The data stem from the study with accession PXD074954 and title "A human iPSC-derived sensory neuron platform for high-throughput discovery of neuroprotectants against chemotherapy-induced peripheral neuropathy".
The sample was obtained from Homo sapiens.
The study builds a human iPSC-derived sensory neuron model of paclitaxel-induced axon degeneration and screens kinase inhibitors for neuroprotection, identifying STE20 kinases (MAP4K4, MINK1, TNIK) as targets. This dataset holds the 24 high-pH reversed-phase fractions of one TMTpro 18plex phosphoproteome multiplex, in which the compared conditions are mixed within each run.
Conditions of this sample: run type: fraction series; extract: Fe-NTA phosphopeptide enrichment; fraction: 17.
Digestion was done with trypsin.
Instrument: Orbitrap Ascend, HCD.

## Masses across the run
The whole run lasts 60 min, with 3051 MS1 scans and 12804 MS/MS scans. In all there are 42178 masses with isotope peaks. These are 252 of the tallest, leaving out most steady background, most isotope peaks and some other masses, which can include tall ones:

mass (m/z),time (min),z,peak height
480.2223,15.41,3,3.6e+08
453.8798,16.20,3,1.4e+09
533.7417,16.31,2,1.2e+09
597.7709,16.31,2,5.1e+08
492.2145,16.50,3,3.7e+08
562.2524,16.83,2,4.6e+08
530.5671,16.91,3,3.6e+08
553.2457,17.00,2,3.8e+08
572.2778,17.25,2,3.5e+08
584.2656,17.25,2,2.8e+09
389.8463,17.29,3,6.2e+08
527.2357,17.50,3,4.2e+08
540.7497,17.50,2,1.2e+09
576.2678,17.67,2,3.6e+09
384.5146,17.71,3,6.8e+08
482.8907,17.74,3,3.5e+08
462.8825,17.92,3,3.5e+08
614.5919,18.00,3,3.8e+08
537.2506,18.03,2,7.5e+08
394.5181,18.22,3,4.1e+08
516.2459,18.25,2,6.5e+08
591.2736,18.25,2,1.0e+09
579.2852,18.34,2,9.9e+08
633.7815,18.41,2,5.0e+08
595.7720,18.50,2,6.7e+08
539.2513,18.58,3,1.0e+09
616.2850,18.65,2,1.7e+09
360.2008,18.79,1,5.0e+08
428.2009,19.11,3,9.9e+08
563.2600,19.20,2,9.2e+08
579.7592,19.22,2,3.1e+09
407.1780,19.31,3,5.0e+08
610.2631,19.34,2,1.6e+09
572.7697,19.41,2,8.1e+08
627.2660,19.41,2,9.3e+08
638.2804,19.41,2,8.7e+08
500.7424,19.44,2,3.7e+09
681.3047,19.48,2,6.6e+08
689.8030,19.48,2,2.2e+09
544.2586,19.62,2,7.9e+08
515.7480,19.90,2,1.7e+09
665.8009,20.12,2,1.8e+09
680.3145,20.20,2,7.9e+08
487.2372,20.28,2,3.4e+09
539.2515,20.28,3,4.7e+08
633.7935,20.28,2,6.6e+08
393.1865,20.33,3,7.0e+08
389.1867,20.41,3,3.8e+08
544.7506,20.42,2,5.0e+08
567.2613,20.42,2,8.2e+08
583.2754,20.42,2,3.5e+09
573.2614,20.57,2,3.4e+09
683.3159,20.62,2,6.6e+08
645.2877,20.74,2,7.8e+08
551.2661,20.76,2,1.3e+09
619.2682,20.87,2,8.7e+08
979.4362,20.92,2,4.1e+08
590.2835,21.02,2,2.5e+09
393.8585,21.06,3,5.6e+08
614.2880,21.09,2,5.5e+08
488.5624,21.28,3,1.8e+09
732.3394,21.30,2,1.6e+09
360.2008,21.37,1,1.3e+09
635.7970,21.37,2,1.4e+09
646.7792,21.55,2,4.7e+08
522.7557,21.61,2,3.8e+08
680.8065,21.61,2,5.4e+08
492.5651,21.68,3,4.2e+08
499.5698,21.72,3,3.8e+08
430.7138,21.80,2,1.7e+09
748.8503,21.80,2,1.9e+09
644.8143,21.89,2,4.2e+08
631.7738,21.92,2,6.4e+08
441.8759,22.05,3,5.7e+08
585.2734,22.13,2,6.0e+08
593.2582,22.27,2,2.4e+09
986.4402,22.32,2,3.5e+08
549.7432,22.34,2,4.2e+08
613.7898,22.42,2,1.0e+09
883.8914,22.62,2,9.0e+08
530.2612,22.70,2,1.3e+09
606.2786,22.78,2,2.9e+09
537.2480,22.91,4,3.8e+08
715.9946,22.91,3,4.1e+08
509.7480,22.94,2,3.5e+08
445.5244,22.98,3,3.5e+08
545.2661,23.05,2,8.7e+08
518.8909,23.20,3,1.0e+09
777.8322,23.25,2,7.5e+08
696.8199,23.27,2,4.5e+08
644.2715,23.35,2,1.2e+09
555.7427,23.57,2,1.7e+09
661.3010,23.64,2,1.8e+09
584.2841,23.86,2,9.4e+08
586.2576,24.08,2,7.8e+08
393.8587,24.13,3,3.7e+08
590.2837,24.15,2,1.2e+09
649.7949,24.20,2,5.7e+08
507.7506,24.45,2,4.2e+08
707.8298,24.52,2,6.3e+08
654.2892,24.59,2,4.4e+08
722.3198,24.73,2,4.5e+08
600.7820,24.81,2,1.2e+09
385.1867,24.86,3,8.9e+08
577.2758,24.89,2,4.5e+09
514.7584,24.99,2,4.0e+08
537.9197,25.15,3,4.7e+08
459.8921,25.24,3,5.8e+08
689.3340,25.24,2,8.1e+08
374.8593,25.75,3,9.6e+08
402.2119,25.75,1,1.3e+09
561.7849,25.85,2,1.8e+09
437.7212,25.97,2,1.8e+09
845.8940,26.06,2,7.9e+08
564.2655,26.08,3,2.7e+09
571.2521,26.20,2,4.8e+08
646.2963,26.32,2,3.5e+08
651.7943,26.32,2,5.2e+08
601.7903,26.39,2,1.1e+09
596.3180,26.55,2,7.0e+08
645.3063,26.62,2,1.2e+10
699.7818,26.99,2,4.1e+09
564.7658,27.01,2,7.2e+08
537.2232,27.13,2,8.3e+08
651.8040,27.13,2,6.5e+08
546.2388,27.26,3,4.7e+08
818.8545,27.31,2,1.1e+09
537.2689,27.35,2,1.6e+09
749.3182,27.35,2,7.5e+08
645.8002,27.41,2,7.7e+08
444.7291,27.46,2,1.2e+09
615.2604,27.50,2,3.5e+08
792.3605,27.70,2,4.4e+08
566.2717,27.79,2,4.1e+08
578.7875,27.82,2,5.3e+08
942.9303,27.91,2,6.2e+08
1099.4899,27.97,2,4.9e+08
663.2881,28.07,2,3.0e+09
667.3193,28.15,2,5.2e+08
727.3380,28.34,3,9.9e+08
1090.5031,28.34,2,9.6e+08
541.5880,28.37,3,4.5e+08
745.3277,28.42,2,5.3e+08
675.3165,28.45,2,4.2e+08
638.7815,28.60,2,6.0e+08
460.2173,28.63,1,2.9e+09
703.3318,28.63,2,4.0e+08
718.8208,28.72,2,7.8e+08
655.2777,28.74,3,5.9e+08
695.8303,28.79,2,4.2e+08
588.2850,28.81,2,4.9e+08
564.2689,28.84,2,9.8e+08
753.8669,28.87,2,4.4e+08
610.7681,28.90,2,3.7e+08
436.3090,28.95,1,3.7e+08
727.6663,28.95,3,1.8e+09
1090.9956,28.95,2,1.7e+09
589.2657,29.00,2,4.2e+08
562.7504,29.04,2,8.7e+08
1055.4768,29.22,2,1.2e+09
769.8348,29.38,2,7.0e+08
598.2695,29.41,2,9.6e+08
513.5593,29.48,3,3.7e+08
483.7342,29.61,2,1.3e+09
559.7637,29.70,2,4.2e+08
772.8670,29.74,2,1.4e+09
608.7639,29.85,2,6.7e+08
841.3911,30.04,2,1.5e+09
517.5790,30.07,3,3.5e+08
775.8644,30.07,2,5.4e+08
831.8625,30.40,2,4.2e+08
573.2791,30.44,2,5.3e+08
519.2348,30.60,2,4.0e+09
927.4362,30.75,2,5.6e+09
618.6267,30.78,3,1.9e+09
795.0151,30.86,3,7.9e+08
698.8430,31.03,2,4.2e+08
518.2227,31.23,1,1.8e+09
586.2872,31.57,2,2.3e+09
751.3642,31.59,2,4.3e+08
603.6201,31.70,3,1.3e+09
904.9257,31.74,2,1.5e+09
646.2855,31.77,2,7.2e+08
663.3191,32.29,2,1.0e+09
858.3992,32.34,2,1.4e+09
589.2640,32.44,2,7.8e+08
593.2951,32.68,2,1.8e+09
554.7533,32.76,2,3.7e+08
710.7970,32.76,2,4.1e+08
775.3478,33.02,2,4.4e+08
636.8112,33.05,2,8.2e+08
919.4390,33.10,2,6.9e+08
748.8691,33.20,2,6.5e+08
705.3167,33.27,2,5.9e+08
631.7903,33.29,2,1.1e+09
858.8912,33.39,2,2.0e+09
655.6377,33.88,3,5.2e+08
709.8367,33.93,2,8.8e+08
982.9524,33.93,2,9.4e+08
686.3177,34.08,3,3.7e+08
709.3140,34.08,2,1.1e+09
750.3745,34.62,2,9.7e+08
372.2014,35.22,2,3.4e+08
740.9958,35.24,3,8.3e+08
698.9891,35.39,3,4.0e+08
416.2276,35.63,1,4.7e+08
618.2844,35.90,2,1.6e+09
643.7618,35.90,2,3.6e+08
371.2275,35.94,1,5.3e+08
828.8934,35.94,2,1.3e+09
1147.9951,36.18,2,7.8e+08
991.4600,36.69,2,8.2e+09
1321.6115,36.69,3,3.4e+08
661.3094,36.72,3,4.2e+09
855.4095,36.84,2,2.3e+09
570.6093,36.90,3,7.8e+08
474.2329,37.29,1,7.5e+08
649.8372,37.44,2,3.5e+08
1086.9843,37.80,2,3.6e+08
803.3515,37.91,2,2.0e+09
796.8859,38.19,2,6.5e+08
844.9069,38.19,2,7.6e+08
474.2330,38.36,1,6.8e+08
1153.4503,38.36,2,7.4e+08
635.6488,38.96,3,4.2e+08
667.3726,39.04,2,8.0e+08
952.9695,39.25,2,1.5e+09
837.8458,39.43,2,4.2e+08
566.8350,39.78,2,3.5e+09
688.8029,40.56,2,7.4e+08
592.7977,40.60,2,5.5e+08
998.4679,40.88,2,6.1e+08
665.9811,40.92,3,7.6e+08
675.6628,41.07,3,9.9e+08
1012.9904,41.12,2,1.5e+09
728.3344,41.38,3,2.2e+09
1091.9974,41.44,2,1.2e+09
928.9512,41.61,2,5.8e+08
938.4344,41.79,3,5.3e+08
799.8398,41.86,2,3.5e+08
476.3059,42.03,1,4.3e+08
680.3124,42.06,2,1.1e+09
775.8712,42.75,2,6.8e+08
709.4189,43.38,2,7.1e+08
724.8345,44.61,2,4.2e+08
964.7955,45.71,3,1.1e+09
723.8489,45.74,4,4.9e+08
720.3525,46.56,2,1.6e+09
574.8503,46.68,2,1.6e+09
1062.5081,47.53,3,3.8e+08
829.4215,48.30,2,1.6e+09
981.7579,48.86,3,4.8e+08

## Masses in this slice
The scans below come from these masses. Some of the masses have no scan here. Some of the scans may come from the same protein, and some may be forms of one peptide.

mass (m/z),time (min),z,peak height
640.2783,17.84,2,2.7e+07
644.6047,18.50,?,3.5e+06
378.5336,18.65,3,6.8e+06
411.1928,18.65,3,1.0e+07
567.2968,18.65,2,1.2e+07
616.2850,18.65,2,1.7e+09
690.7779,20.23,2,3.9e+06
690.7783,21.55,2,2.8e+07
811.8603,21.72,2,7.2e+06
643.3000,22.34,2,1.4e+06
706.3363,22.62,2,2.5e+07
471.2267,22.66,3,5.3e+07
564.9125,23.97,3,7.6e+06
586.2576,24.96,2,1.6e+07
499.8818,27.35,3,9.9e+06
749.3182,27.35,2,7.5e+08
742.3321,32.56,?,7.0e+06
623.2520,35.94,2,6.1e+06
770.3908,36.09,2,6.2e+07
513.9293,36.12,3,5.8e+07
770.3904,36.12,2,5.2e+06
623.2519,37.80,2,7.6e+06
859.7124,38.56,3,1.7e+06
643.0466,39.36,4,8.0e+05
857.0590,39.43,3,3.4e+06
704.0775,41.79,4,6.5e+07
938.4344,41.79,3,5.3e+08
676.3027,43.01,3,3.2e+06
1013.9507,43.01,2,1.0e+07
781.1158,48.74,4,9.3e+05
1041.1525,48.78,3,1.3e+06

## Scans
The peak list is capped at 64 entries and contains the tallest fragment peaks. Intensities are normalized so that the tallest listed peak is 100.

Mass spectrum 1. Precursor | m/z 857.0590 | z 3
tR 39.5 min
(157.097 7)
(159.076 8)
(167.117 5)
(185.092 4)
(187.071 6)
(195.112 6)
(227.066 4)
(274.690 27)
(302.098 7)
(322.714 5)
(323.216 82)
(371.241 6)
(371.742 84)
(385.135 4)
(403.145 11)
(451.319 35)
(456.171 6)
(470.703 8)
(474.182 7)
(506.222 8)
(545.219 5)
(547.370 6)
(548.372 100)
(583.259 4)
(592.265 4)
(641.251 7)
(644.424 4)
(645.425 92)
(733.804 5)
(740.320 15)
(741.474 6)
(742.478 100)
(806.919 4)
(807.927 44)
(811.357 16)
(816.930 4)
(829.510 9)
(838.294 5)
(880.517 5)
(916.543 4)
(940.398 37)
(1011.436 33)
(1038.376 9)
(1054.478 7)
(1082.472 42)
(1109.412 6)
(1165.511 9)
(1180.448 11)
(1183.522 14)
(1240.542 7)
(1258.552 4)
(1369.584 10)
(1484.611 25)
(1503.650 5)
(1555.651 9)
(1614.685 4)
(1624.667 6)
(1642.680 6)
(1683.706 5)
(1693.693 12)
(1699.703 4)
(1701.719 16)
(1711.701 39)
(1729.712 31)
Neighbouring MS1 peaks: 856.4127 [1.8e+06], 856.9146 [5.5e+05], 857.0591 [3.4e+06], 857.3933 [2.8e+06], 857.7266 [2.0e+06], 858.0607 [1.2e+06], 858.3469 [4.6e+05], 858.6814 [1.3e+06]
Peak identities:
y1 +K[TMTpro] 451.319
y2 +P 548.372
y2²⁺ 274.690
y3 +P 645.425
y3²⁺ 323.216
y4 +P 742.478
y4²⁺ 371.742
y5 +S 829.510
y6 +S 916.543
b6 838.294
b8 +AE 1038.376
b9 +A 1109.412
b10 +A 1180.448
b11²⁺ +T 641.251
b2-H3PO4 227.066
b6-H3PO4 740.320
b7-H3PO4 811.357
b8-H3PO4 940.398
b8-H3PO4²⁺ 470.703
b9-H3PO4 1011.436
b9-H3PO4²⁺ 506.222
b10-H3PO4 1082.472
b11-H3PO4 1183.522
b11-H3PO4²⁺ 592.265
b12-H3PO4 1240.542
b13-H3PO4 1369.584
b14-H3PO4 1484.611
b15-H3PO4 1555.651
b16-H3PO4 1642.680
b17-H3PO4 1729.712
int SP-CO 157.097
int TG 159.076
int PP-CO 167.117
int SP 185.092
int GE 187.071
int PP 195.112
int GED 302.098
int TGED 403.145
Likeliest peptide: [Acetyl]-S[Phospho]DEREVAEAATGEDASSPPPK[TMTpro], very strong, 99%
From: Synaptic vesicle membrane protein VAT-1 homolog (VAT1, Q99536)

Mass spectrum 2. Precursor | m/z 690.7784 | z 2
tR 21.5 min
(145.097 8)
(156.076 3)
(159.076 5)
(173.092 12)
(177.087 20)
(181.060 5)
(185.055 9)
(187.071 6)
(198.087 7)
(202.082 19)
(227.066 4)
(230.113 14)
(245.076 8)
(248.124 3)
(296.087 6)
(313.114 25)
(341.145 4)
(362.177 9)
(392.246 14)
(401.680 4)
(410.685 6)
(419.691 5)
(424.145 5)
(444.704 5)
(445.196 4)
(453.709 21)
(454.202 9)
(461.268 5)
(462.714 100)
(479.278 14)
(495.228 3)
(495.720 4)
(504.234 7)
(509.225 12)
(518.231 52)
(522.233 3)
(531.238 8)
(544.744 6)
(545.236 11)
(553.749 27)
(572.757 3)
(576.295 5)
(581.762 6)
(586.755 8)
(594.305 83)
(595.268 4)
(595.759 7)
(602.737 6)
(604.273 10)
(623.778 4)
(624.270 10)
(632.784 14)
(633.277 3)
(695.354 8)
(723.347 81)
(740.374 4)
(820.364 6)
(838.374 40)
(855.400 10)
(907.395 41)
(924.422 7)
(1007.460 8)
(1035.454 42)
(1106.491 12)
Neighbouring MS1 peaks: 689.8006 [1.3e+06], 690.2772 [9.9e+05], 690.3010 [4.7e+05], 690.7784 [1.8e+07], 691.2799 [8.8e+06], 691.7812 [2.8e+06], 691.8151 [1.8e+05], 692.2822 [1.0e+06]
Peak identities:
y2 +TG 177.087
y3 +A 248.124
b1 +[TMTpro]-S 392.246
b2 +S 479.278
b3 +D 594.305
b4 +E 723.347
b5 +D 838.374
y2-H2O 159.076
y3-H2O 230.113
b2-H2O 461.268
b3-H2O 576.295
b5-H2O 820.364
b6-H3PO4 907.395
b7-H3PO4 1035.454
b8-H3PO4 1106.491
a4 695.354
int AT-CO 145.097
int AT 173.092
int DE-H2O 227.066
int DE 245.076
Likeliest peptide: [TMTpro]-SSDEDS[Phospho]QATG, very strong, 99%
From: Solute carrier family 23 member 2 (SLC23A2, Q9UGH3)

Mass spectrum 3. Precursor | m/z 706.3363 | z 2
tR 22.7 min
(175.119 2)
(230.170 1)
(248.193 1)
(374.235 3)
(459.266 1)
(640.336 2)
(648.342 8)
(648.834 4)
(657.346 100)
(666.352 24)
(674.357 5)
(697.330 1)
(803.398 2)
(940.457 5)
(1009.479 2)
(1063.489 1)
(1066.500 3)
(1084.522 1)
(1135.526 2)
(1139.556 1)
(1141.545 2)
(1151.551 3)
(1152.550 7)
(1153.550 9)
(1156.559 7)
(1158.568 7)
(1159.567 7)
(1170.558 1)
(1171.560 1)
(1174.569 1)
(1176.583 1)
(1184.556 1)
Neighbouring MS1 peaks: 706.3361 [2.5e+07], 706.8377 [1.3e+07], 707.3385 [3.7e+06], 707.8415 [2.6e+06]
Peak identities:
y1 +R 175.119
y4 +LGN 459.266
y6 +SQ 674.357
y7 +E 803.398
y8 +H 940.457
b3-H3PO4 640.336
prec-H3PO4²⁺ 657.346
prec-H2O²⁺ 697.330
Likeliest peptide: [TMTpro]-S[Phospho]HESQLGNR, very strong, 99%
From: Kinase suppressor of Ras 1 (KSR1, Q8IVT5)

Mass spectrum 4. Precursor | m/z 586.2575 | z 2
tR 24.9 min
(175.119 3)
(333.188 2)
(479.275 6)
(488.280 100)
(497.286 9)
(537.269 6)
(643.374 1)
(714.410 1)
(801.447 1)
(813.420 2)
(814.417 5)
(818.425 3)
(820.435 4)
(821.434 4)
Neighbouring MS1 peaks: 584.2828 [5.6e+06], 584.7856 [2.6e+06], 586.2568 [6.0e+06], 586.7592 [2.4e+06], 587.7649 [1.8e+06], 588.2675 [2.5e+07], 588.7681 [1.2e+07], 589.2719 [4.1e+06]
Peak identities:
y1 +R 175.119
y3 +AS 333.188
prec-H3PO4²⁺ 537.269
Likeliest peptide: [TMTpro]-T[Phospho]VSS[Phospho]ASR, very weak, 30%; [TMTpro]-T[Phospho]VS[Phospho]SASR, very weak, 30%; [TMTpro]-TVS[Phospho]S[Phospho]ASR, very weak, 25%
Too few site-determining ions to place the modification firmly.
From: Electrogenic sodium bicarbonate cotransporter 1 (SLC4A4, Q9Y6R1)

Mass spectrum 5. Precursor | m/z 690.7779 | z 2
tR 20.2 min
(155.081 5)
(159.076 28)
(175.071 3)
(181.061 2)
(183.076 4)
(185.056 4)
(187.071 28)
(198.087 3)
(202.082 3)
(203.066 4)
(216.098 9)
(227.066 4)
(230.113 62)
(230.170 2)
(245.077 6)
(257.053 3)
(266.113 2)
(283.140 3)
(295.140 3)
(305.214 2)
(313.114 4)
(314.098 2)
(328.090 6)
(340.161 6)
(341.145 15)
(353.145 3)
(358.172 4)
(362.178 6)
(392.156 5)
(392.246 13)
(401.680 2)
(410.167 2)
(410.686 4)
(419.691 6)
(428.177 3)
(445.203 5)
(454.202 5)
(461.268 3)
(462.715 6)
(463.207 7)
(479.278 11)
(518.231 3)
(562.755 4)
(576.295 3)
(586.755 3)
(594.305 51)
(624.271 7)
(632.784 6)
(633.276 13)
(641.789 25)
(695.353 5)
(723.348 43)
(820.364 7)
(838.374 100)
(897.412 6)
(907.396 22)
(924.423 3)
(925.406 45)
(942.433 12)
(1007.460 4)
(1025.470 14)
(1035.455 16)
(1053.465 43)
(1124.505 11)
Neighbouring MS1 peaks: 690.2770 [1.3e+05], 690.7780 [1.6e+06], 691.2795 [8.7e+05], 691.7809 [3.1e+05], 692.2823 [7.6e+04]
The same precursor as scan 2. A modification may sit on another residue here, which would move the fragments between the two sites. Recurring here: scan 2's b1, b2, b3, b4 and b5.
Peak identities:
y2 +T[Phospho]G 257.053
y3 +A 328.090
b1 +[TMTpro]-S 392.246
b2 +S 479.278
b3 +D 594.305
b4 +E 723.348
b5 +D 838.374
b6 +S 925.406
b7 +Q 1053.465
b8 +A 1124.505
y2-H3PO4 159.076
y3-H3PO4 230.113
y4-H3PO4 358.172
y5-H3PO4 445.203
b2-H2O 461.268
b3-H2O 576.295
b5-H2O 820.364
b6-H2O 907.396
b7-H2O 1035.455
a4 695.353
a6 897.412
a7 1025.470
prec-H3PO4²⁺ 641.789
int SD-CO 175.071
int SD-H2O 185.056
int SQ-H2O 198.087
int SD 203.066
int SQ 216.098
int DE-H2O 227.066
int DE 245.077
cleaved tag 305.214
Likeliest peptide: [TMTpro]-SSDEDSQAT[Phospho]G, very strong, 99%
From: Solute carrier family 23 member 2 (SLC23A2, Q9UGH3)

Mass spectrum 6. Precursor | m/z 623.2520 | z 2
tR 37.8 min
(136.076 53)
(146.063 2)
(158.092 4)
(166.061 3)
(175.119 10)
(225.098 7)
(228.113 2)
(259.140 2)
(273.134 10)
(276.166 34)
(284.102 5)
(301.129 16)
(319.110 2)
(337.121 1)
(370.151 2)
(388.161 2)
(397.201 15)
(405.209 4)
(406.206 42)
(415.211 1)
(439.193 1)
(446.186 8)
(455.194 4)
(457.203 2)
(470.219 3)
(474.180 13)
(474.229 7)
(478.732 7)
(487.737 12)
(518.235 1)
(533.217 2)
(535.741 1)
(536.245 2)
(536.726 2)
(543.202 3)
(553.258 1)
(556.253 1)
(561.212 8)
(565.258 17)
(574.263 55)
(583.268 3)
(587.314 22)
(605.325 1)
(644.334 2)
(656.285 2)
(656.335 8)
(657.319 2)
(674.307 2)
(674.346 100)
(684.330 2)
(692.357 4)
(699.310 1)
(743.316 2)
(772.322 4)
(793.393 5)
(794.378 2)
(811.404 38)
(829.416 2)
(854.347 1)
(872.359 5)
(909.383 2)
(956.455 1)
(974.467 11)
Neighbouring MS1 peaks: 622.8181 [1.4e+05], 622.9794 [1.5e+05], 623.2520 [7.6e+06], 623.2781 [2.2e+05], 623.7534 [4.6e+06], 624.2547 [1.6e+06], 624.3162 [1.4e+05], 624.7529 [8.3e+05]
Peak identities:
y1 +R 175.119
y2 +T 276.166
y3 +E 405.209
y6 +SLS[Phospho] 772.322
y7 +H 909.383
y7²⁺ 455.194
y8²⁺ +Y 536.726
b2 +[Acetyl]-MY 337.121
b3 +H 474.180
b4 +S 561.212
y1-NH3 158.092
y2-NH3 259.140
y4-H3PO4 474.229
y5-H3PO4 587.314
y6-H3PO4 674.346
y7-H3PO4 811.404
y7-H3PO4²⁺ 406.206
y8-H3PO4 974.467
y8-H3PO4²⁺ 487.737
b2-H2O 319.110
b4-H2O 543.202
b5-H2O 656.285
b6-H3PO4 743.316
b7-H3PO4 872.359
a1 146.063
a3 446.186
a4 533.217
prec-H3PO4²⁺ 574.263
int HS 225.098
int YH-CO 273.134
int YH 301.129
int YHS-H2O 370.151
int YHS 388.161
Y immonium 136.076
Likeliest peptide: [Acetyl]-MYHSLS[Phospho]ETR, very strong, 98%
From: TBC1 domain family member 5 (TBC1D5, Q92609)

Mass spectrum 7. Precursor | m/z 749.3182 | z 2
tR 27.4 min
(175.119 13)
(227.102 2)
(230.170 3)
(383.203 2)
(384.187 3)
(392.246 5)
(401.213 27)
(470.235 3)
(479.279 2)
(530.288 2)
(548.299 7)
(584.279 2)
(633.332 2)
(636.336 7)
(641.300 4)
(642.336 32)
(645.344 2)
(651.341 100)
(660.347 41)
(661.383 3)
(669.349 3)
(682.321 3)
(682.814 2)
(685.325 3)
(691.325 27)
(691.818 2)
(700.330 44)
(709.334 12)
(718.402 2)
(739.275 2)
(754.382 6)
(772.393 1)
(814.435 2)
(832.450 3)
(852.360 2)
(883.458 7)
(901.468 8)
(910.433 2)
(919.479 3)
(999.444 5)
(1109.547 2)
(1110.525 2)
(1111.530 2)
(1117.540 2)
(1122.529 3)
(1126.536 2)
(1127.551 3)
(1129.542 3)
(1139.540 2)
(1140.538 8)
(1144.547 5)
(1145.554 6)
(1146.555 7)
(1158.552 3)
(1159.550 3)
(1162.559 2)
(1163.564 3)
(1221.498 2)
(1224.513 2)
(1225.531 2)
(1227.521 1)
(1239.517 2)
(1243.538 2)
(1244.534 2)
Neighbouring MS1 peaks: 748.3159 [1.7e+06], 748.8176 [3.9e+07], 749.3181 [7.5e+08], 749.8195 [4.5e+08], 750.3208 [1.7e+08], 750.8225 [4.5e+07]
Peak identities:
y1 +R 175.119
y3 +PE 401.213
y6 +GNS[Phospho] 739.275
y7 +L 852.360
b1 +[TMTpro]-S 392.246
b2 +S 479.279
y3-H2O 383.203
y3-NH3 384.187
y4-H3PO4 470.235
y5-H3PO4 584.279
y6-H3PO4 641.300
y7-H3PO4 754.382
b3-H3PO4 548.299
b4-H3PO4 661.383
b5-H3PO4 718.402
b6-H3PO4 832.450
b7-H3PO4 999.444
b9-H3PO4 1225.531
prec-H3PO4²⁺ 700.330
Likeliest peptide: [TMTpro]-SSS[Phospho]LGNS[Phospho]PER, strong, 95%
From: Alpha-tubulin N-acetyltransferase 1 (ATAT1, Q5SQI0)

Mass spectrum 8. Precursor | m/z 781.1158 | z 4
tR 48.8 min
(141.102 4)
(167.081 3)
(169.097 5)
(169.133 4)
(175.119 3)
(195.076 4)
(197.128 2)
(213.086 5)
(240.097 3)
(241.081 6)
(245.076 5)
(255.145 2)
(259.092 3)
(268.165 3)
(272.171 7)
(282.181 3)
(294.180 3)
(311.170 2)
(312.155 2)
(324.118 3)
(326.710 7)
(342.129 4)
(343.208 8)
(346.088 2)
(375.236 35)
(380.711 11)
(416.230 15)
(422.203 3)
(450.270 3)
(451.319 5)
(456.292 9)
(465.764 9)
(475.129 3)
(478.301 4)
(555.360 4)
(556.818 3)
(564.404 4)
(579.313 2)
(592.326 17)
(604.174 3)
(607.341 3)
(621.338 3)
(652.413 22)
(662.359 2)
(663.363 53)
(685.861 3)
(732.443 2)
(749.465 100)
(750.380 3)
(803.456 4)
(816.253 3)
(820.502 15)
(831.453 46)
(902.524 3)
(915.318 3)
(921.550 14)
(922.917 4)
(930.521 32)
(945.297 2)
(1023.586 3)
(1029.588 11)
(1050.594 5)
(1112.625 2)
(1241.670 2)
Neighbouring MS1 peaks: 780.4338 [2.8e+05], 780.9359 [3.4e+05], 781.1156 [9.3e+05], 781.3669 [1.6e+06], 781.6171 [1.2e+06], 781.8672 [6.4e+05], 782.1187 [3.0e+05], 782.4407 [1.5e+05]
Peak identities:
y1 +R 175.119
y2 +P 272.171
y3 +A 343.208
y4 +I 456.292
y5 +V 555.360
y6 +P 652.413
y6²⁺ 326.710
y7 +P 749.465
y7²⁺ 375.236
y8 +A 820.502
y9 +T 921.550
y10 +E 1050.594
b3 +[TMTpro]-GTE 592.326
b4 +A 663.363
b6 +PA 831.453
b7 +V 930.521
b8 +V 1029.588
y2-NH3 255.145
y7-NH3 732.443
b9-H3PO4 1112.625
b10-H3PO4 1241.670
a6 803.456
a7 902.524
int AP-CO 141.102
int AP 169.097
int PV-CO 169.133
int PV 197.128
int EE-H2O 241.081
int ED 245.076
int EE 259.092
int PAV 268.165
int IAP 282.181
int PPV 294.180
int DDD 346.088
int EDDD 475.129
int PPVIA 478.301
Likeliest peptide: [TMTpro]-GTEAPAVVT[Phospho]EEEDDDEETAPPVIAPR, very strong, 99%
From: Serine/threonine-protein kinase PAK 2 (PAK2, Q13177)

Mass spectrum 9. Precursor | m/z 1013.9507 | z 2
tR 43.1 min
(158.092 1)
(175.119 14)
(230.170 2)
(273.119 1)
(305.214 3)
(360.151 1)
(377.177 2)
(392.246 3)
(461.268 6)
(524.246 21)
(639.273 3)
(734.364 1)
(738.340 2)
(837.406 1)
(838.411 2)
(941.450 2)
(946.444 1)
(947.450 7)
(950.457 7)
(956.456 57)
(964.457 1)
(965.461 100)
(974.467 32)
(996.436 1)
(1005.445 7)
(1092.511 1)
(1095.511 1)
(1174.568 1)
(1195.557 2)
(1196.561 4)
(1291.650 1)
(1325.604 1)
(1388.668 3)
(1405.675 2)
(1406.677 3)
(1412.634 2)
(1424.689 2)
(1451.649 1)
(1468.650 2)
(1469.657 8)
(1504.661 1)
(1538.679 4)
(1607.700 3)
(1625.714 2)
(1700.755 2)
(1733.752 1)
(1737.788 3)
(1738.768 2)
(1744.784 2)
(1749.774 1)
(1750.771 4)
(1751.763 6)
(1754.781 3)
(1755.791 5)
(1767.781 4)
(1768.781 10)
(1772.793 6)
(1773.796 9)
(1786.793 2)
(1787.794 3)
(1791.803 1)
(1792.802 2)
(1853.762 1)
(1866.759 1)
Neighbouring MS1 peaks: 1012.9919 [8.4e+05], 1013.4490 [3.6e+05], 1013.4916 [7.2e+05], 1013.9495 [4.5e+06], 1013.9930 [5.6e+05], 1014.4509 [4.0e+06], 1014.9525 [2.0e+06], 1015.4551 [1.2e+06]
Peak identities:
y1 +R 175.119
y3 +SD 377.177
y4 +F 524.246
y5 +D 639.273
y6 +V 738.340
y7 +V 837.406
y8 +Q 965.461
y10 +TE 1195.557
y13 +GSE 1468.650
b1 +[TMTpro]-S 392.246
y1-NH3 158.092
y2-NH3 273.119
y3-NH3 360.151
y8-H2O 947.450
b2-H3PO4 461.268
b5-H3PO4 734.364
b7-H3PO4 964.457
b8-H3PO4 1092.511
b11-H3PO4 1405.675
cleaved tag 305.214
Likeliest peptide: [TMTpro]-SS[Phospho]GSETEQVVDFSDR, strong, 90%
From: Histone acetyltransferase KAT7 (KAT7, O95251)

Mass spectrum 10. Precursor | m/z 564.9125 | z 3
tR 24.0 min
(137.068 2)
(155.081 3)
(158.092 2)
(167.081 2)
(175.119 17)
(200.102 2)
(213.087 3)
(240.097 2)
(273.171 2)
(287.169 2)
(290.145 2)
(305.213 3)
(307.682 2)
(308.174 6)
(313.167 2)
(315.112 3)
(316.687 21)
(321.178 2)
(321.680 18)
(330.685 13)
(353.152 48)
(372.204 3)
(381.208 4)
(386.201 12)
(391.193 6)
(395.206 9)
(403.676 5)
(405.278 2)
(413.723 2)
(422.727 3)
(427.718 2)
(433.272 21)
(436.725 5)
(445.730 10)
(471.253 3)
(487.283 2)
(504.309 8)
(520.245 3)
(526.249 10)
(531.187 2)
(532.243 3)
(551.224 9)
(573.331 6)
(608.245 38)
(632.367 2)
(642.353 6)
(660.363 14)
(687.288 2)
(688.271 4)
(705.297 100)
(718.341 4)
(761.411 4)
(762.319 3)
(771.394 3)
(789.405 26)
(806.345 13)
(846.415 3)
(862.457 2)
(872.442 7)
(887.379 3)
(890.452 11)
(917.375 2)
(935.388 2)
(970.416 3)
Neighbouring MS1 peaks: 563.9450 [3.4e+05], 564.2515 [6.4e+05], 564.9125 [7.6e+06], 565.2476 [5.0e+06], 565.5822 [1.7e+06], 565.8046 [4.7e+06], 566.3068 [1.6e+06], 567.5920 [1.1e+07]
Peak identities:
y1 +R 175.119
y2 +D 290.145
y3 +T 391.193
y4 +C[Carbamidomethyl] 551.224
y5 +G 608.245
y6 +P 705.297
y6²⁺ 353.152
y7 +T 806.345
y7²⁺ 403.676
y8 +E 935.388
b1 +[TMTpro]-Q 433.272
b2 +A 504.309
b5 +S[Phospho]SE 887.379
y1-NH3 158.092
y6-H2O 687.288
y6-NH3 688.271
y8-H2O 917.375
b2-NH3 487.283
b3-H3PO4 573.331
b4-H3PO4 660.363
b5-H3PO4 789.405
b6-H3PO4 890.452
b6-H2O 970.416
a1 405.278
int PG 155.081
int PGC[Carbamidomethyl] 315.112
int PGC[Carbamidomethyl]TD 531.187
cleaved tag 305.213
Likeliest peptide: [TMTpro]-QAS[Phospho]SETPGC[Carbamidomethyl]TDR, strong, 90%; [TMTpro]-QASS[Phospho]ETPGC[Carbamidomethyl]TDR, very weak, 5%
Too few site-determining ions to place the modification firmly.
From: TBC1 domain family member 5 (TBC1D5, Q92609)

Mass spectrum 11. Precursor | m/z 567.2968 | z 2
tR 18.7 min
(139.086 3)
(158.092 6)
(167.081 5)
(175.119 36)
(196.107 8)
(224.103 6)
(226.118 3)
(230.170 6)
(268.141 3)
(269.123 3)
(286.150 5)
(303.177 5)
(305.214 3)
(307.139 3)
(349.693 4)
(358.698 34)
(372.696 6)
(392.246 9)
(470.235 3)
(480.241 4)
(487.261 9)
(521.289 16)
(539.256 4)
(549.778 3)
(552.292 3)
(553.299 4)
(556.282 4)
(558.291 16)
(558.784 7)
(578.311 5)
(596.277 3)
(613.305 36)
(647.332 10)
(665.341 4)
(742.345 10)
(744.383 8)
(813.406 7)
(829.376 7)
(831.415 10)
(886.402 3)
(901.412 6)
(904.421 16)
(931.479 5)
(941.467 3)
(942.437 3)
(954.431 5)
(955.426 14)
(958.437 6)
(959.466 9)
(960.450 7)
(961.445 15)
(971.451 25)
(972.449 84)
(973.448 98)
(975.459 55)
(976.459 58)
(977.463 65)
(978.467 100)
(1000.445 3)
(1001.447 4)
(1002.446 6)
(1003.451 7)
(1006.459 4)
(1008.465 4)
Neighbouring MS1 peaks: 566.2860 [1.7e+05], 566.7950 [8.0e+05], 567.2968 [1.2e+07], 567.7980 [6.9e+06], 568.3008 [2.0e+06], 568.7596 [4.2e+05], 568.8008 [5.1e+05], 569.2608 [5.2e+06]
Peak identities:
y1 +R 175.119
y2 +Q 303.177
y4 +PS 487.261
y5 +S[Dehydrated] 556.282
y6 +G 613.305
y7 +E 742.345
b1 +[TMTpro]-S 392.246
b2 +E 521.289
b3 +G 578.311
b4 +S[Dehydrated] 647.332
b5 +P 744.383
b6 +S 831.415
b7 +Q 959.466
y1-NH3 158.092
y2-NH3 286.150
y4-NH3 470.235
y5-NH3 539.256
y6-NH3 596.277
b6-H2O 813.406
b7-H2O 941.467
a7 931.479
prec-H2O²⁺ 558.291
prec-NH3²⁺ 558.784
int GS[Dehydrated]P 224.103
cleaved tag 305.214
Likeliest peptide: [TMTpro]-SEGS[Dehydrated]PSQR, strong, 90%
From: Mitogen-activated protein kinase kinase kinase kinase 4 (MAP4K4, O95819)

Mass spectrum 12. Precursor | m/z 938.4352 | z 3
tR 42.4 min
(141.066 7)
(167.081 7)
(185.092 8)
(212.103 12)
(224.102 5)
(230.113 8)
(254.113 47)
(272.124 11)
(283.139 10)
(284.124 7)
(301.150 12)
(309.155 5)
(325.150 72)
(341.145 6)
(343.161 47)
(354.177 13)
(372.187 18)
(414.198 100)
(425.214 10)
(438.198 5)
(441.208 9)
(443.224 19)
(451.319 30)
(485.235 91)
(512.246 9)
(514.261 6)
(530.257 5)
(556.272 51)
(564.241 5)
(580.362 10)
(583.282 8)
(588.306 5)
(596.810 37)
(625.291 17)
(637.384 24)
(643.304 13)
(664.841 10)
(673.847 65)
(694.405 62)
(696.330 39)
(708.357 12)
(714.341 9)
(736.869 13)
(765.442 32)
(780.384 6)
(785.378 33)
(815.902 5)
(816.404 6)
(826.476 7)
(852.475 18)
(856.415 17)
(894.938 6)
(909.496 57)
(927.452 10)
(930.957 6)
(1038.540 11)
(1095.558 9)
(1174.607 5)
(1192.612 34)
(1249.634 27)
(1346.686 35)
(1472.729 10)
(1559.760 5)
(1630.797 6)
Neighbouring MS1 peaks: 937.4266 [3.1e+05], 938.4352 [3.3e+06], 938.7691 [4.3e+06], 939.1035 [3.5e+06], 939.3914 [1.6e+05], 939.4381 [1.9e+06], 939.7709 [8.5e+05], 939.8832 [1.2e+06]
Peak identities:
y1 +K[TMTpro] 451.319
y2 +E 580.362
y3 +G 637.384
y4 +G 694.405
y5 +A 765.442
y6 +S 852.475
y7 +G 909.496
y8 +E 1038.540
y9 +G 1095.558
y10 +P 1192.612
y10²⁺ 596.810
y11 +G 1249.634
y12 +P 1346.686
y12²⁺ 673.847
b2 +[Acetyl]-AA 185.092
b3 +S 272.124
b4 +A 343.161
b5 +A 414.198
b6 +A 485.235
b7 +A 556.272
b8 +S 643.304
b9 +A 714.341
b10 +A 785.378
b11 +A 856.415
b12 +A 927.452
y10-H2O 1174.607
y12-H2O²⁺ 664.841
y13-H3PO4²⁺ 708.357
y14-H3PO4 1472.729
y14-H3PO4²⁺ 736.869
y15-H3PO4 1559.760
y15-H3PO4²⁺ 780.384
y16-H3PO4 1630.797
y16-H3PO4²⁺ 815.902
y18-H3PO4²⁺ 894.938
b2-H2O 167.081
b3-H2O 254.113
b4-H2O 325.150
b8-H2O 625.291
b9-H2O 696.330
int GPG 212.103
int ASA 230.113
int PGE 284.124
int ASAA 301.150
int PGPG 309.155
int GPGE 341.145
int PGPGE 438.198
y16-H3PO4²⁺ isotope 816.404
Likeliest peptide: [Acetyl]-AASAAAASAAAASAASGS[Phospho]PGPGEGSAGGEK[TMTpro], strong, 95%
From: Transcription intermediary factor 1-beta (TRIM28, Q13263)

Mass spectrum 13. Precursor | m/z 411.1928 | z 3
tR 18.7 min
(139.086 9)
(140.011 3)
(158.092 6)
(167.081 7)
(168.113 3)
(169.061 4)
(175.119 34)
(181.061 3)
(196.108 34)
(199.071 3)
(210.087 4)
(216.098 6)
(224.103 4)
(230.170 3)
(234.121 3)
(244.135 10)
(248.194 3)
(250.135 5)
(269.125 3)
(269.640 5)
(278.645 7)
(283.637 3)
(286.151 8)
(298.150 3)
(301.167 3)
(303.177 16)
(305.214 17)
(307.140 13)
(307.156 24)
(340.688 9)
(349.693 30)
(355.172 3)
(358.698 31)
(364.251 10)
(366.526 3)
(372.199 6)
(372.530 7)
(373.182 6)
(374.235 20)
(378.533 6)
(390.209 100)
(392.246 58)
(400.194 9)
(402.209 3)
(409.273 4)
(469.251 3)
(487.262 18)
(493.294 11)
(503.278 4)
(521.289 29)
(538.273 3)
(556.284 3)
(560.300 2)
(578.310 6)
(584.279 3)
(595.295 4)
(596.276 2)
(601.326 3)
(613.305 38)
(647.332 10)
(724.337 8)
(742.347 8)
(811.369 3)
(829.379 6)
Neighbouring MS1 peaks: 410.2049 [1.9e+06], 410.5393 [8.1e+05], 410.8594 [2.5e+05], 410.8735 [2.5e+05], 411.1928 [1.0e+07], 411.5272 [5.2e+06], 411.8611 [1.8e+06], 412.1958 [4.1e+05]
Relative to scan 11, the neutral mass is about 97.98 Da heavier. The peaks in common include scan 11's b1, b2, b3, y1, y2 and y4.
Peak identities:
y1 +R 175.119
y2 +Q 303.177
y3 +S 390.209
y4 +P 487.262
y4²⁺ 244.135
b1 +[TMTpro]-S 392.246
b2 +E 521.289
b3 +G 578.310
y1-NH3 158.092
y2-NH3 286.151
y3-H2O 372.199
y3-NH3 373.182
y4-H2O 469.251
y5-H3PO4 556.284
y5-H3PO4²⁺ 278.645
y6-H3PO4 613.305
y6-H3PO4²⁺ 307.156
y7-H3PO4 742.347
b2-H2O 503.278
b3-H2O 560.300
b4-H3PO4 647.332
a1 364.251
a2 493.294
prec-H3PO4³⁺ 378.533
int SQ 216.098
cleaved tag 305.214
Likeliest peptide: [TMTpro]-SEGS[Phospho]PSQR, very strong, 99%
From: Mitogen-activated protein kinase kinase kinase kinase 4 (MAP4K4, O95819)

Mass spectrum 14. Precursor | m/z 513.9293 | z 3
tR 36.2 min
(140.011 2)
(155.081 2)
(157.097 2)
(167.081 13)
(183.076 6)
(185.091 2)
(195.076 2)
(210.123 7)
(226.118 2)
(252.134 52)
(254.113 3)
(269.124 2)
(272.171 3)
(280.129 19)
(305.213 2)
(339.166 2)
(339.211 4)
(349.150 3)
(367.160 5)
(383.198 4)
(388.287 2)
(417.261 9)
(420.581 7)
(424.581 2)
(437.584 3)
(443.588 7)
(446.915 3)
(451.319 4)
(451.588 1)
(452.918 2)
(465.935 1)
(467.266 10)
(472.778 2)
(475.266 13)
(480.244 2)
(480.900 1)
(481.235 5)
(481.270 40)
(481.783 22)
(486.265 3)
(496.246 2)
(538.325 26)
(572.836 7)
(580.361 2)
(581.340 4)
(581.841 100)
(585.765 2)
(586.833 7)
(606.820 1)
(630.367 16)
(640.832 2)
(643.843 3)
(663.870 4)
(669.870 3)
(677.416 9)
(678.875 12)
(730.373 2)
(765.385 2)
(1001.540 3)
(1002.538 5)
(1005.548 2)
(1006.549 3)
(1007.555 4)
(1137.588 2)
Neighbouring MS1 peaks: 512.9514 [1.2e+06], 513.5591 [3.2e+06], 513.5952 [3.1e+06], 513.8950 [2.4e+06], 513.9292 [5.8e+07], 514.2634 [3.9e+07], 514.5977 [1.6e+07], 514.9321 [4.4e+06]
Peak identities:
y1 +K[TMTpro] 451.319
y2 +E 580.361
y3 +P 677.416
y3²⁺ 339.211
y4²⁺ +R 417.261
y5²⁺ +E 481.783
y6²⁺ +L 538.325
y7²⁺ +S 581.841
y8²⁺ +P 630.367
y8³⁺ 420.581
y5-H2O²⁺ 472.778
y7-H2O²⁺ 572.836
b2-H3PO4 183.076
b3-H3PO4 280.129
b4-H3PO4 367.160
b5-H3PO4 480.244
b7-H3PO4 765.385
b7-H3PO4²⁺ 383.198
b9-H3PO4²⁺ 496.246
prec-H3PO4³⁺ 481.270
int PS-CO 157.097
int PS-H2O 167.081
int PS 185.091
int SLER 486.265
cleaved tag 305.213
Likeliest peptide: [Acetyl]-AS[Phospho]PSLERPEK[TMTpro], very strong, 99%
From: KRR1 small subunit processome component homolog (KRR1, Q13601)

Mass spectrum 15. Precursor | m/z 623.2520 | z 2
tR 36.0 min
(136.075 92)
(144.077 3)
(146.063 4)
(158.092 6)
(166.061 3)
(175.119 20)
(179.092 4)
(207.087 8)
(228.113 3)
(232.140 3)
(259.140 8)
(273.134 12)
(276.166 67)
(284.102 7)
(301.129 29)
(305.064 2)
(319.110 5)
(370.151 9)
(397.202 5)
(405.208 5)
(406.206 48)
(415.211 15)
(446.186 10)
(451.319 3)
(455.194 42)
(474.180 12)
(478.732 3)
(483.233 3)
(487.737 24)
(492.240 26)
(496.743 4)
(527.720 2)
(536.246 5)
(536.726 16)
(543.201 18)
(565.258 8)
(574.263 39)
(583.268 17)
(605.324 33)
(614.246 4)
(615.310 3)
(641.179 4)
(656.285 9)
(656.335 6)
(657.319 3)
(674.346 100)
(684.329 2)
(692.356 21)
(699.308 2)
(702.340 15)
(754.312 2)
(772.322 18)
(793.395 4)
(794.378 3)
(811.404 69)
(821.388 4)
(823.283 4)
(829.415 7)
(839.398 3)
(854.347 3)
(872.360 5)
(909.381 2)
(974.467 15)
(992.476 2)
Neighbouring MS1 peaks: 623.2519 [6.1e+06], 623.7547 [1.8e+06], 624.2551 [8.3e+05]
The same precursor as scan 6, but 2 min earlier. A modification may sit on another residue here, which would move the fragments between the two sites. The peaks in common include that scan's b3, y1, y2, y3, y6, y7, y7²⁺ and y8²⁺.
Peak identities:
y1 +R 175.119
y2 +T 276.166
y3 +E 405.208
y4 +S 492.240
y5 +L 605.324
y6 +S[Phospho] 772.322
y7 +H 909.381
y7²⁺ 455.194
y8²⁺ +Y 536.726
b3 +[Acetyl]-MYH 474.180
b4 +S[Phospho] 641.179
y1-NH3 158.092
y2-NH3 259.140
y6-H3PO4 674.346
y6-H2O 754.312
y7-H3PO4 811.404
y7-H3PO4²⁺ 406.206
y8-H3PO4 974.467
y8-H3PO4²⁺ 487.737
y8-H2O²⁺ 527.720
b2-H2O 319.110
b4-H3PO4 543.201
b5-H3PO4 656.285
b6-H2O 823.283
b7-H3PO4 872.360
a1 146.063
a3 446.186
prec-H3PO4²⁺ 574.263
prec-H2O²⁺ 614.246
int YH-CO 273.134
int YH 301.129
int HS[Phospho] 305.064
Y immonium 136.075
Likeliest peptide: [Acetyl]-MYHS[Phospho]LSETR, very strong, 99%
From: TBC1 domain family member 5 (TBC1D5, Q92609)

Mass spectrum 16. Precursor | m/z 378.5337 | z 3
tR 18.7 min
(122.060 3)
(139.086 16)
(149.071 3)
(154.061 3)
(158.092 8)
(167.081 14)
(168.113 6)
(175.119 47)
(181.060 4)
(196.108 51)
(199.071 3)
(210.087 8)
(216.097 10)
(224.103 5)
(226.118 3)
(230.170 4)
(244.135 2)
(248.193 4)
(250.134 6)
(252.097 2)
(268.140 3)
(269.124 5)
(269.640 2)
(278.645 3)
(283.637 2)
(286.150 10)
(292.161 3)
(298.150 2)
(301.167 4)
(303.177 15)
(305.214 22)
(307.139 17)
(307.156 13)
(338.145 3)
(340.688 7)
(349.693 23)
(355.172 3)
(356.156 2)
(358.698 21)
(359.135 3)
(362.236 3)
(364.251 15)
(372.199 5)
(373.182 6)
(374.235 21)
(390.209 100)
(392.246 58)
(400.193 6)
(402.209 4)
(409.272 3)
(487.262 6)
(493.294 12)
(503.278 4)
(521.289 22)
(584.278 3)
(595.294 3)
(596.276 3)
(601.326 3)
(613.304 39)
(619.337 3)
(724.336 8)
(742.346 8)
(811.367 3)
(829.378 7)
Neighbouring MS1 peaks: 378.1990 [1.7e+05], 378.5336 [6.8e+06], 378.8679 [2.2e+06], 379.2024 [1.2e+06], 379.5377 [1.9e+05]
The same neutral mass as scan 11, at another charge and at about the same time. Recurring here: that scan's b1, b2, y1, y2, y4, y6 and y7.
Peak identities:
y1 +R 175.119
y2 +Q 303.177
y3 +S 390.209
y4 +P 487.262
y4²⁺ 244.135
y5²⁺ +S[Dehydrated] 278.645
y6 +G 613.304
y6²⁺ 307.156
y7 +E 742.346
b1 +[TMTpro]-S 392.246
b2 +E 521.289
y1-NH3 158.092
y2-NH3 286.150
y3-H2O 372.199
y3-NH3 373.182
y5-H2O²⁺ 269.640
y6-H2O 595.294
y6-NH3 596.276
y6-H2O²⁺ 298.150
y7-H2O 724.336
b2-H2O 503.278
a1 364.251
a2 493.294
int S[Dehydrated]P-CO 139.086
int S[Dehydrated]P-H2O 149.071
int S[Dehydrated]P 167.081
int SQ 216.097
int GS[Dehydrated]P 224.103
cleaved tag 305.214
Likeliest peptide: [TMTpro]-SEGS[Dehydrated]PSQR, strong, 90%
From: Mitogen-activated protein kinase kinase kinase kinase 4 (MAP4K4, O95819)

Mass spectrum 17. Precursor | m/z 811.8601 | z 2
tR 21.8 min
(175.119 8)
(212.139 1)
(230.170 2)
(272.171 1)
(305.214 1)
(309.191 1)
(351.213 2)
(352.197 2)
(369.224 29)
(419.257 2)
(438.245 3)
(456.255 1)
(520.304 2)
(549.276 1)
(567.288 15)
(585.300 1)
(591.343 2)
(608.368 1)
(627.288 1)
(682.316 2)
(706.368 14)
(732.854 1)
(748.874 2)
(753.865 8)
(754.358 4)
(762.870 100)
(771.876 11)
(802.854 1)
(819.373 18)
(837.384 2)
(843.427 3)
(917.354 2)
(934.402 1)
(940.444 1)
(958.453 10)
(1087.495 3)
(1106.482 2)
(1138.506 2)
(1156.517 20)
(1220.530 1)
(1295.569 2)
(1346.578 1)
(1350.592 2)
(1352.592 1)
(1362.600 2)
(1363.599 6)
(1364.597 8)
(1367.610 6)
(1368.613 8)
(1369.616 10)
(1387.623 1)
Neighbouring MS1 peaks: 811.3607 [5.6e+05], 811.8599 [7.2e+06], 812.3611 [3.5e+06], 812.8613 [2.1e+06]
Peak identities:
y1 +R 175.119
y2 +P 272.171
y3 +P 369.224
y7 917.354
b1 +[TMTpro]-N 419.257
b2 +T 520.304
b3 +A 591.343
b4 +D 706.368
b5 +H 843.427
b6 +D 958.453
b7 +E 1087.495
y3-H2O 351.213
y3-NH3 352.197
y4-H3PO4 438.245
y5-H3PO4 567.288
y6-H3PO4 682.316
y7-H3PO4 819.373
y8-H3PO4 934.402
y10-H3PO4 1106.482
b6-H2O 940.444
b8-H3PO4 1156.517
b9-H3PO4²⁺ 627.288
prec-H3PO4²⁺ 762.870
prec-H2O²⁺ 802.854
cleaved tag 305.214
Likeliest peptide: [TMTpro]-NTADHDES[Phospho]PPR, very strong, 99%
From: Histone acetyltransferase KAT7 (KAT7, O95251)

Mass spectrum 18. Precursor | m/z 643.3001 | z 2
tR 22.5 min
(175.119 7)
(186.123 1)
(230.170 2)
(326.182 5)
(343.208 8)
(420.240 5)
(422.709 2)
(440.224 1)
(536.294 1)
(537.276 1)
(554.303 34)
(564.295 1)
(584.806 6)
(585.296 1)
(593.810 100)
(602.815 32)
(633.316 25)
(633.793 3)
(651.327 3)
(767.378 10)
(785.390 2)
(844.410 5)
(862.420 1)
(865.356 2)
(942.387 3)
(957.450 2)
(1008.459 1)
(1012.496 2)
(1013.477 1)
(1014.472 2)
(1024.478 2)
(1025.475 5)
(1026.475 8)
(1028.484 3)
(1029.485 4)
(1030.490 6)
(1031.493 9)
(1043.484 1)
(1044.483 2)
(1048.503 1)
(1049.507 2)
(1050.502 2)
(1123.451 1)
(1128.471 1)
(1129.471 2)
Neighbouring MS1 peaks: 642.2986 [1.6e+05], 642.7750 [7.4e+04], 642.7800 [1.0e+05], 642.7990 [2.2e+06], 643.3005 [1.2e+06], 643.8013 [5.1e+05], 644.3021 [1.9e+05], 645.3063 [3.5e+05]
Peak identities: nothing assigned
Likeliest peptide: unassigned

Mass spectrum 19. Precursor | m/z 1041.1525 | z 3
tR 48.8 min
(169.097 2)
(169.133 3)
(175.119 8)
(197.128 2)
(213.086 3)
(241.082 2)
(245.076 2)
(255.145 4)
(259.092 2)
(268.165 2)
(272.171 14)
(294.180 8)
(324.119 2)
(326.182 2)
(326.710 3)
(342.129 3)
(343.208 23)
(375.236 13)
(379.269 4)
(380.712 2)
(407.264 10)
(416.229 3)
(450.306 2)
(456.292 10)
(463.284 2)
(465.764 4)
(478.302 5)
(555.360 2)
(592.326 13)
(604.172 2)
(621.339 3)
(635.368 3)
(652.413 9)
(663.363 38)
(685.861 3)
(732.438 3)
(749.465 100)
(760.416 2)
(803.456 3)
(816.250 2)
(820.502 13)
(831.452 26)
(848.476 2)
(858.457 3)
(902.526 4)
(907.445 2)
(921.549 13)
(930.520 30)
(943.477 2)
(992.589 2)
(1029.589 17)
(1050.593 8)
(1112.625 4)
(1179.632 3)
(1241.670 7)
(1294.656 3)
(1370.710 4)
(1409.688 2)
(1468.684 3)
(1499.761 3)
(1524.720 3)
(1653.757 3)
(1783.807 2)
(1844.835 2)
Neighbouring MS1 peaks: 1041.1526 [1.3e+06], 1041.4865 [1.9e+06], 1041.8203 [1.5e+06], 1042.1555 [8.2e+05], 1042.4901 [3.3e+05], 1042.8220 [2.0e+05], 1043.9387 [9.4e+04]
Same neutral mass as scan 8, in a different charge state and at about the same time. The peaks in common include that scan's y5, y6, y6²⁺, y7, y7²⁺, y8, y9 and y10.
Peak identities:
y1 +R 175.119
y2 +P 272.171
y3 +A 343.208
y4 +I 456.292
y5 +V 555.360
y6 +P 652.413
y6²⁺ 326.710
y7 +P 749.465
y7²⁺ 375.236
y8 +A 820.502
y9 +T 921.549
y10 +E 1050.593
y11 +E 1179.632
y12 +D 1294.656
y13 +D 1409.688
y14 +D 1524.720
y15 +E 1653.757
b2 +[TMTpro]-GT 463.284
b3 +E 592.326
b4 +A 663.363
b5 +P 760.416
b6 +A 831.452
b7 +V 930.520
b8 +V 1029.589
b11 +T[Phospho]EE 1468.684
y2-NH3 255.145
y3-NH3 326.182
y7-NH3 732.438
b9-H3PO4 1112.625
b10-H3PO4 1241.670
b11-H3PO4 1370.710
b12-H3PO4 1499.761
b15-H3PO4 1844.835
a4 635.368
a6 803.456
a7 902.526
int AP 169.097
int PV-CO 169.133
int PV 197.128
int EE-H2O 241.082
int ED 245.076
int EE 259.092
int PAV 268.165
int PPV 294.180
int PPVI 407.264
int PPVIA 478.302
Likeliest peptide: [TMTpro]-GTEAPAVVT[Phospho]EEEDDDEETAPPVIAPR, very strong, 99%
From: Serine/threonine-protein kinase PAK 2 (PAK2, Q13177)

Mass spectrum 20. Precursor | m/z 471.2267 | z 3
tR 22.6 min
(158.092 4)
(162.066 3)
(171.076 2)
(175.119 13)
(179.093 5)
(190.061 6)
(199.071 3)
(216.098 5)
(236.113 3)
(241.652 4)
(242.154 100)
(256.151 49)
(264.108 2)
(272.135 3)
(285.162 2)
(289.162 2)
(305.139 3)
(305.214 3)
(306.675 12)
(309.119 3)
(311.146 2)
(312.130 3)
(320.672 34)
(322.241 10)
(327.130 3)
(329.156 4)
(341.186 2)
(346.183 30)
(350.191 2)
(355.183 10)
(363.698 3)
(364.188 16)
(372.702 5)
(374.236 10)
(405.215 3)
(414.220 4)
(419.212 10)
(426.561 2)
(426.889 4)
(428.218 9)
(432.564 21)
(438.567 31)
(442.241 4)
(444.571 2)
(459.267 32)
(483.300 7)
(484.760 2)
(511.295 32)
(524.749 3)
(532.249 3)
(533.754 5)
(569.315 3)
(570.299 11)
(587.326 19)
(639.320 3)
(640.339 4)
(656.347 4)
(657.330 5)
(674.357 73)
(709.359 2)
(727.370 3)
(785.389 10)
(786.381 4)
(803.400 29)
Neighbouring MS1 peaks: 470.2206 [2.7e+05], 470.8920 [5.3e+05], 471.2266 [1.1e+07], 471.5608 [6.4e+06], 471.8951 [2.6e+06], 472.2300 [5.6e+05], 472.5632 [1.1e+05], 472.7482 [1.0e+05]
Same neutral mass as scan 3, at another charge and at about the same time. Recurring here: scan 3's y1, y4, y6 and y7.
Peak identities:
y1 +R 175.119
y2 +N 289.162
y3 +G 346.183
y4 +L 459.267
y5 +Q 587.326
y6 +S 674.357
y7 +E 803.400
b2²⁺ +[TMTpro]-S[Phospho]H 305.139
y1-NH3 158.092
y2-NH3 272.135
y3-NH3 329.156
y4-NH3 442.241
y5-NH3 570.299
y6-H2O 656.347
y6-NH3 657.330
y7-H2O 785.389
y7-NH3 786.381
b2-H3PO4 511.295
b2-H3PO4²⁺ 256.151
b3-H3PO4 640.339
b3-H3PO4²⁺ 320.672
b4-H3PO4 727.370
b4-H3PO4²⁺ 364.188
b5-H3PO4²⁺ 428.218
b6-H3PO4²⁺ 484.760
prec-H3PO4³⁺ 438.567
int SQ 216.098
cleaved tag 305.214
Likeliest peptide: [TMTpro]-S[Phospho]HESQLGNR, very strong, 99%
From: Kinase suppressor of Ras 1 (KSR1, Q8IVT5)

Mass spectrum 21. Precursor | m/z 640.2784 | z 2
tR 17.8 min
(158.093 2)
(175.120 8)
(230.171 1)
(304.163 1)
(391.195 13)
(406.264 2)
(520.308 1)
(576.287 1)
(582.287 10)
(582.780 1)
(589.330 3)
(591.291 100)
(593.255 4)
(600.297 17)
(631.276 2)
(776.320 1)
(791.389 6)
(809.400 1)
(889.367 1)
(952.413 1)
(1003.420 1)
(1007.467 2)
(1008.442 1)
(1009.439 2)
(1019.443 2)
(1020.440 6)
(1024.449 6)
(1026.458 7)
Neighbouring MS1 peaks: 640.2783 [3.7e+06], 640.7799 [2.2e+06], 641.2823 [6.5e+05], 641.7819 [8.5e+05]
Peak identities:
y1 +R 175.120
y2 +E 304.163
y3 +S 391.195
y5 +SD 593.255
b1 +[TMTpro]-T 406.264
b2 +N 520.308
b5 +S[Phospho]SD 889.367
y1-NH3 158.093
y7-H3PO4 776.320
b3-H3PO4 589.330
b5-H3PO4 791.389
b7-H3PO4 1007.467
prec-H3PO4²⁺ 591.291
prec-H2O²⁺ 631.276
Likeliest peptide: [TMTpro]-TNS[Phospho]SDSER, very strong, 98%
From: Phosphofurin acidic cluster sorting protein 1 (PACS1, Q6VY07)

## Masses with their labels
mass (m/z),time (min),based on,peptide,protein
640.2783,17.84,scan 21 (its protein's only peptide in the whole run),[TMTpro]-TNS[Phospho]SDSER,PACS1 (rests on one peptide)
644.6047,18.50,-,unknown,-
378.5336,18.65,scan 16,[TMTpro]-SEGS[Dehydrated]PSQR,MAP4K4
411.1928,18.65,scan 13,[TMTpro]-SEGS[Phospho]PSQR,MAP4K4
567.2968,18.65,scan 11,[TMTpro]-SEGS[Dehydrated]PSQR,MAP4K4
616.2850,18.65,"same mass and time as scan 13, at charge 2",[TMTpro]-SEGS[Phospho]PSQR,MAP4K4
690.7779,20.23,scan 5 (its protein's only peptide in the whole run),[TMTpro]-SSDEDSQAT[Phospho]G,SLC23A2 (rests on one peptide)
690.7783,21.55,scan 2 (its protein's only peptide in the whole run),[TMTpro]-SSDEDS[Phospho]QATG,SLC23A2 (rests on one peptide)
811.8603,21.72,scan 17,[TMTpro]-NTADHDES[Phospho]PPR,KAT7
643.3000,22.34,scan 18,unknown,-
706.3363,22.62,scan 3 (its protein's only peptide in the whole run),[TMTpro]-S[Phospho]HESQLGNR,KSR1 (rests on one peptide)
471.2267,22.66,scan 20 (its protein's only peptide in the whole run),[TMTpro]-S[Phospho]HESQLGNR,KSR1 (rests on one peptide)
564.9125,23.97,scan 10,[TMTpro]-QAS[Phospho]SETPGC[Carbamidomethyl]TDR (site uncertain),TBC1D5
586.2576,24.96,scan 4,[TMTpro]-T[Phospho]VSS[Phospho]ASR (site uncertain),SLC4A4
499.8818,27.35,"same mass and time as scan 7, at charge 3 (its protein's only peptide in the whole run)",[TMTpro]-SSS[Phospho]LGNS[Phospho]PER,ATAT1 (rests on one peptide)
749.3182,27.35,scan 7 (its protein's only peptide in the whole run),[TMTpro]-SSS[Phospho]LGNS[Phospho]PER,ATAT1 (rests on one peptide)
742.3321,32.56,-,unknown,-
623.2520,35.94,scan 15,[Acetyl]-MYHS[Phospho]LSETR,TBC1D5
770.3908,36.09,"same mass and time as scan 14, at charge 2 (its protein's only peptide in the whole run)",[Acetyl]-AS[Phospho]PSLERPEK[TMTpro],KRR1 (rests on one peptide)
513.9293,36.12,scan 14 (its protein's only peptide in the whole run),[Acetyl]-AS[Phospho]PSLERPEK[TMTpro],KRR1 (rests on one peptide)
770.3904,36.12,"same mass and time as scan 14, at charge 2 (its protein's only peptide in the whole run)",[Acetyl]-AS[Phospho]PSLERPEK[TMTpro],KRR1 (rests on one peptide)
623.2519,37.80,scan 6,[Acetyl]-MYHSLS[Phospho]ETR,TBC1D5
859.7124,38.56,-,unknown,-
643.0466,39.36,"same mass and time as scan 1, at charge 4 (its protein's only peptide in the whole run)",[Acetyl]-S[Phospho]DEREVAEAATGEDASSPPPK[TMTpro],VAT1 (rests on one peptide)
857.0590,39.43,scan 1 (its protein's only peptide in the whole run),[Acetyl]-S[Phospho]DEREVAEAATGEDASSPPPK[TMTpro],VAT1 (rests on one peptide)
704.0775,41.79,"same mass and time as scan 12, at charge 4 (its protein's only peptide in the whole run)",[Acetyl]-AASAAAASAAAASAASGS[Phospho]PGPGEGSAGGEK[TMTpro],TRIM28 (rests on one peptide)
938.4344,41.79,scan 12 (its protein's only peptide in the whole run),[Acetyl]-AASAAAASAAAASAASGS[Phospho]PGPGEGSAGGEK[TMTpro],TRIM28 (rests on one peptide)
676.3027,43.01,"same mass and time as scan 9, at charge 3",[TMTpro]-SS[Phospho]GSETEQVVDFSDR,KAT7
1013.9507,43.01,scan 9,[TMTpro]-SS[Phospho]GSETEQVVDFSDR,KAT7
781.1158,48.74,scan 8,[TMTpro]-GTEAPAVVT[Phospho]EEEDDDEETAPPVIAPR,PAK2
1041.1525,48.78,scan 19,[TMTpro]-GTEAPAVVT[Phospho]EEEDDDEETAPPVIAPR,PAK2

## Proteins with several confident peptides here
- Scans 6, 10 and 15: 2 peptides of TBC1 domain family member 5 (TBC1D5, Q92609). These scans cover residues 1-9 and 698-709 of its 795 residues.
- Scans 9 and 17: 2 peptides of Histone acetyltransferase KAT7 (KAT7, O95251). These scans cover residues 99-113 and 117-127 of its 611 residues.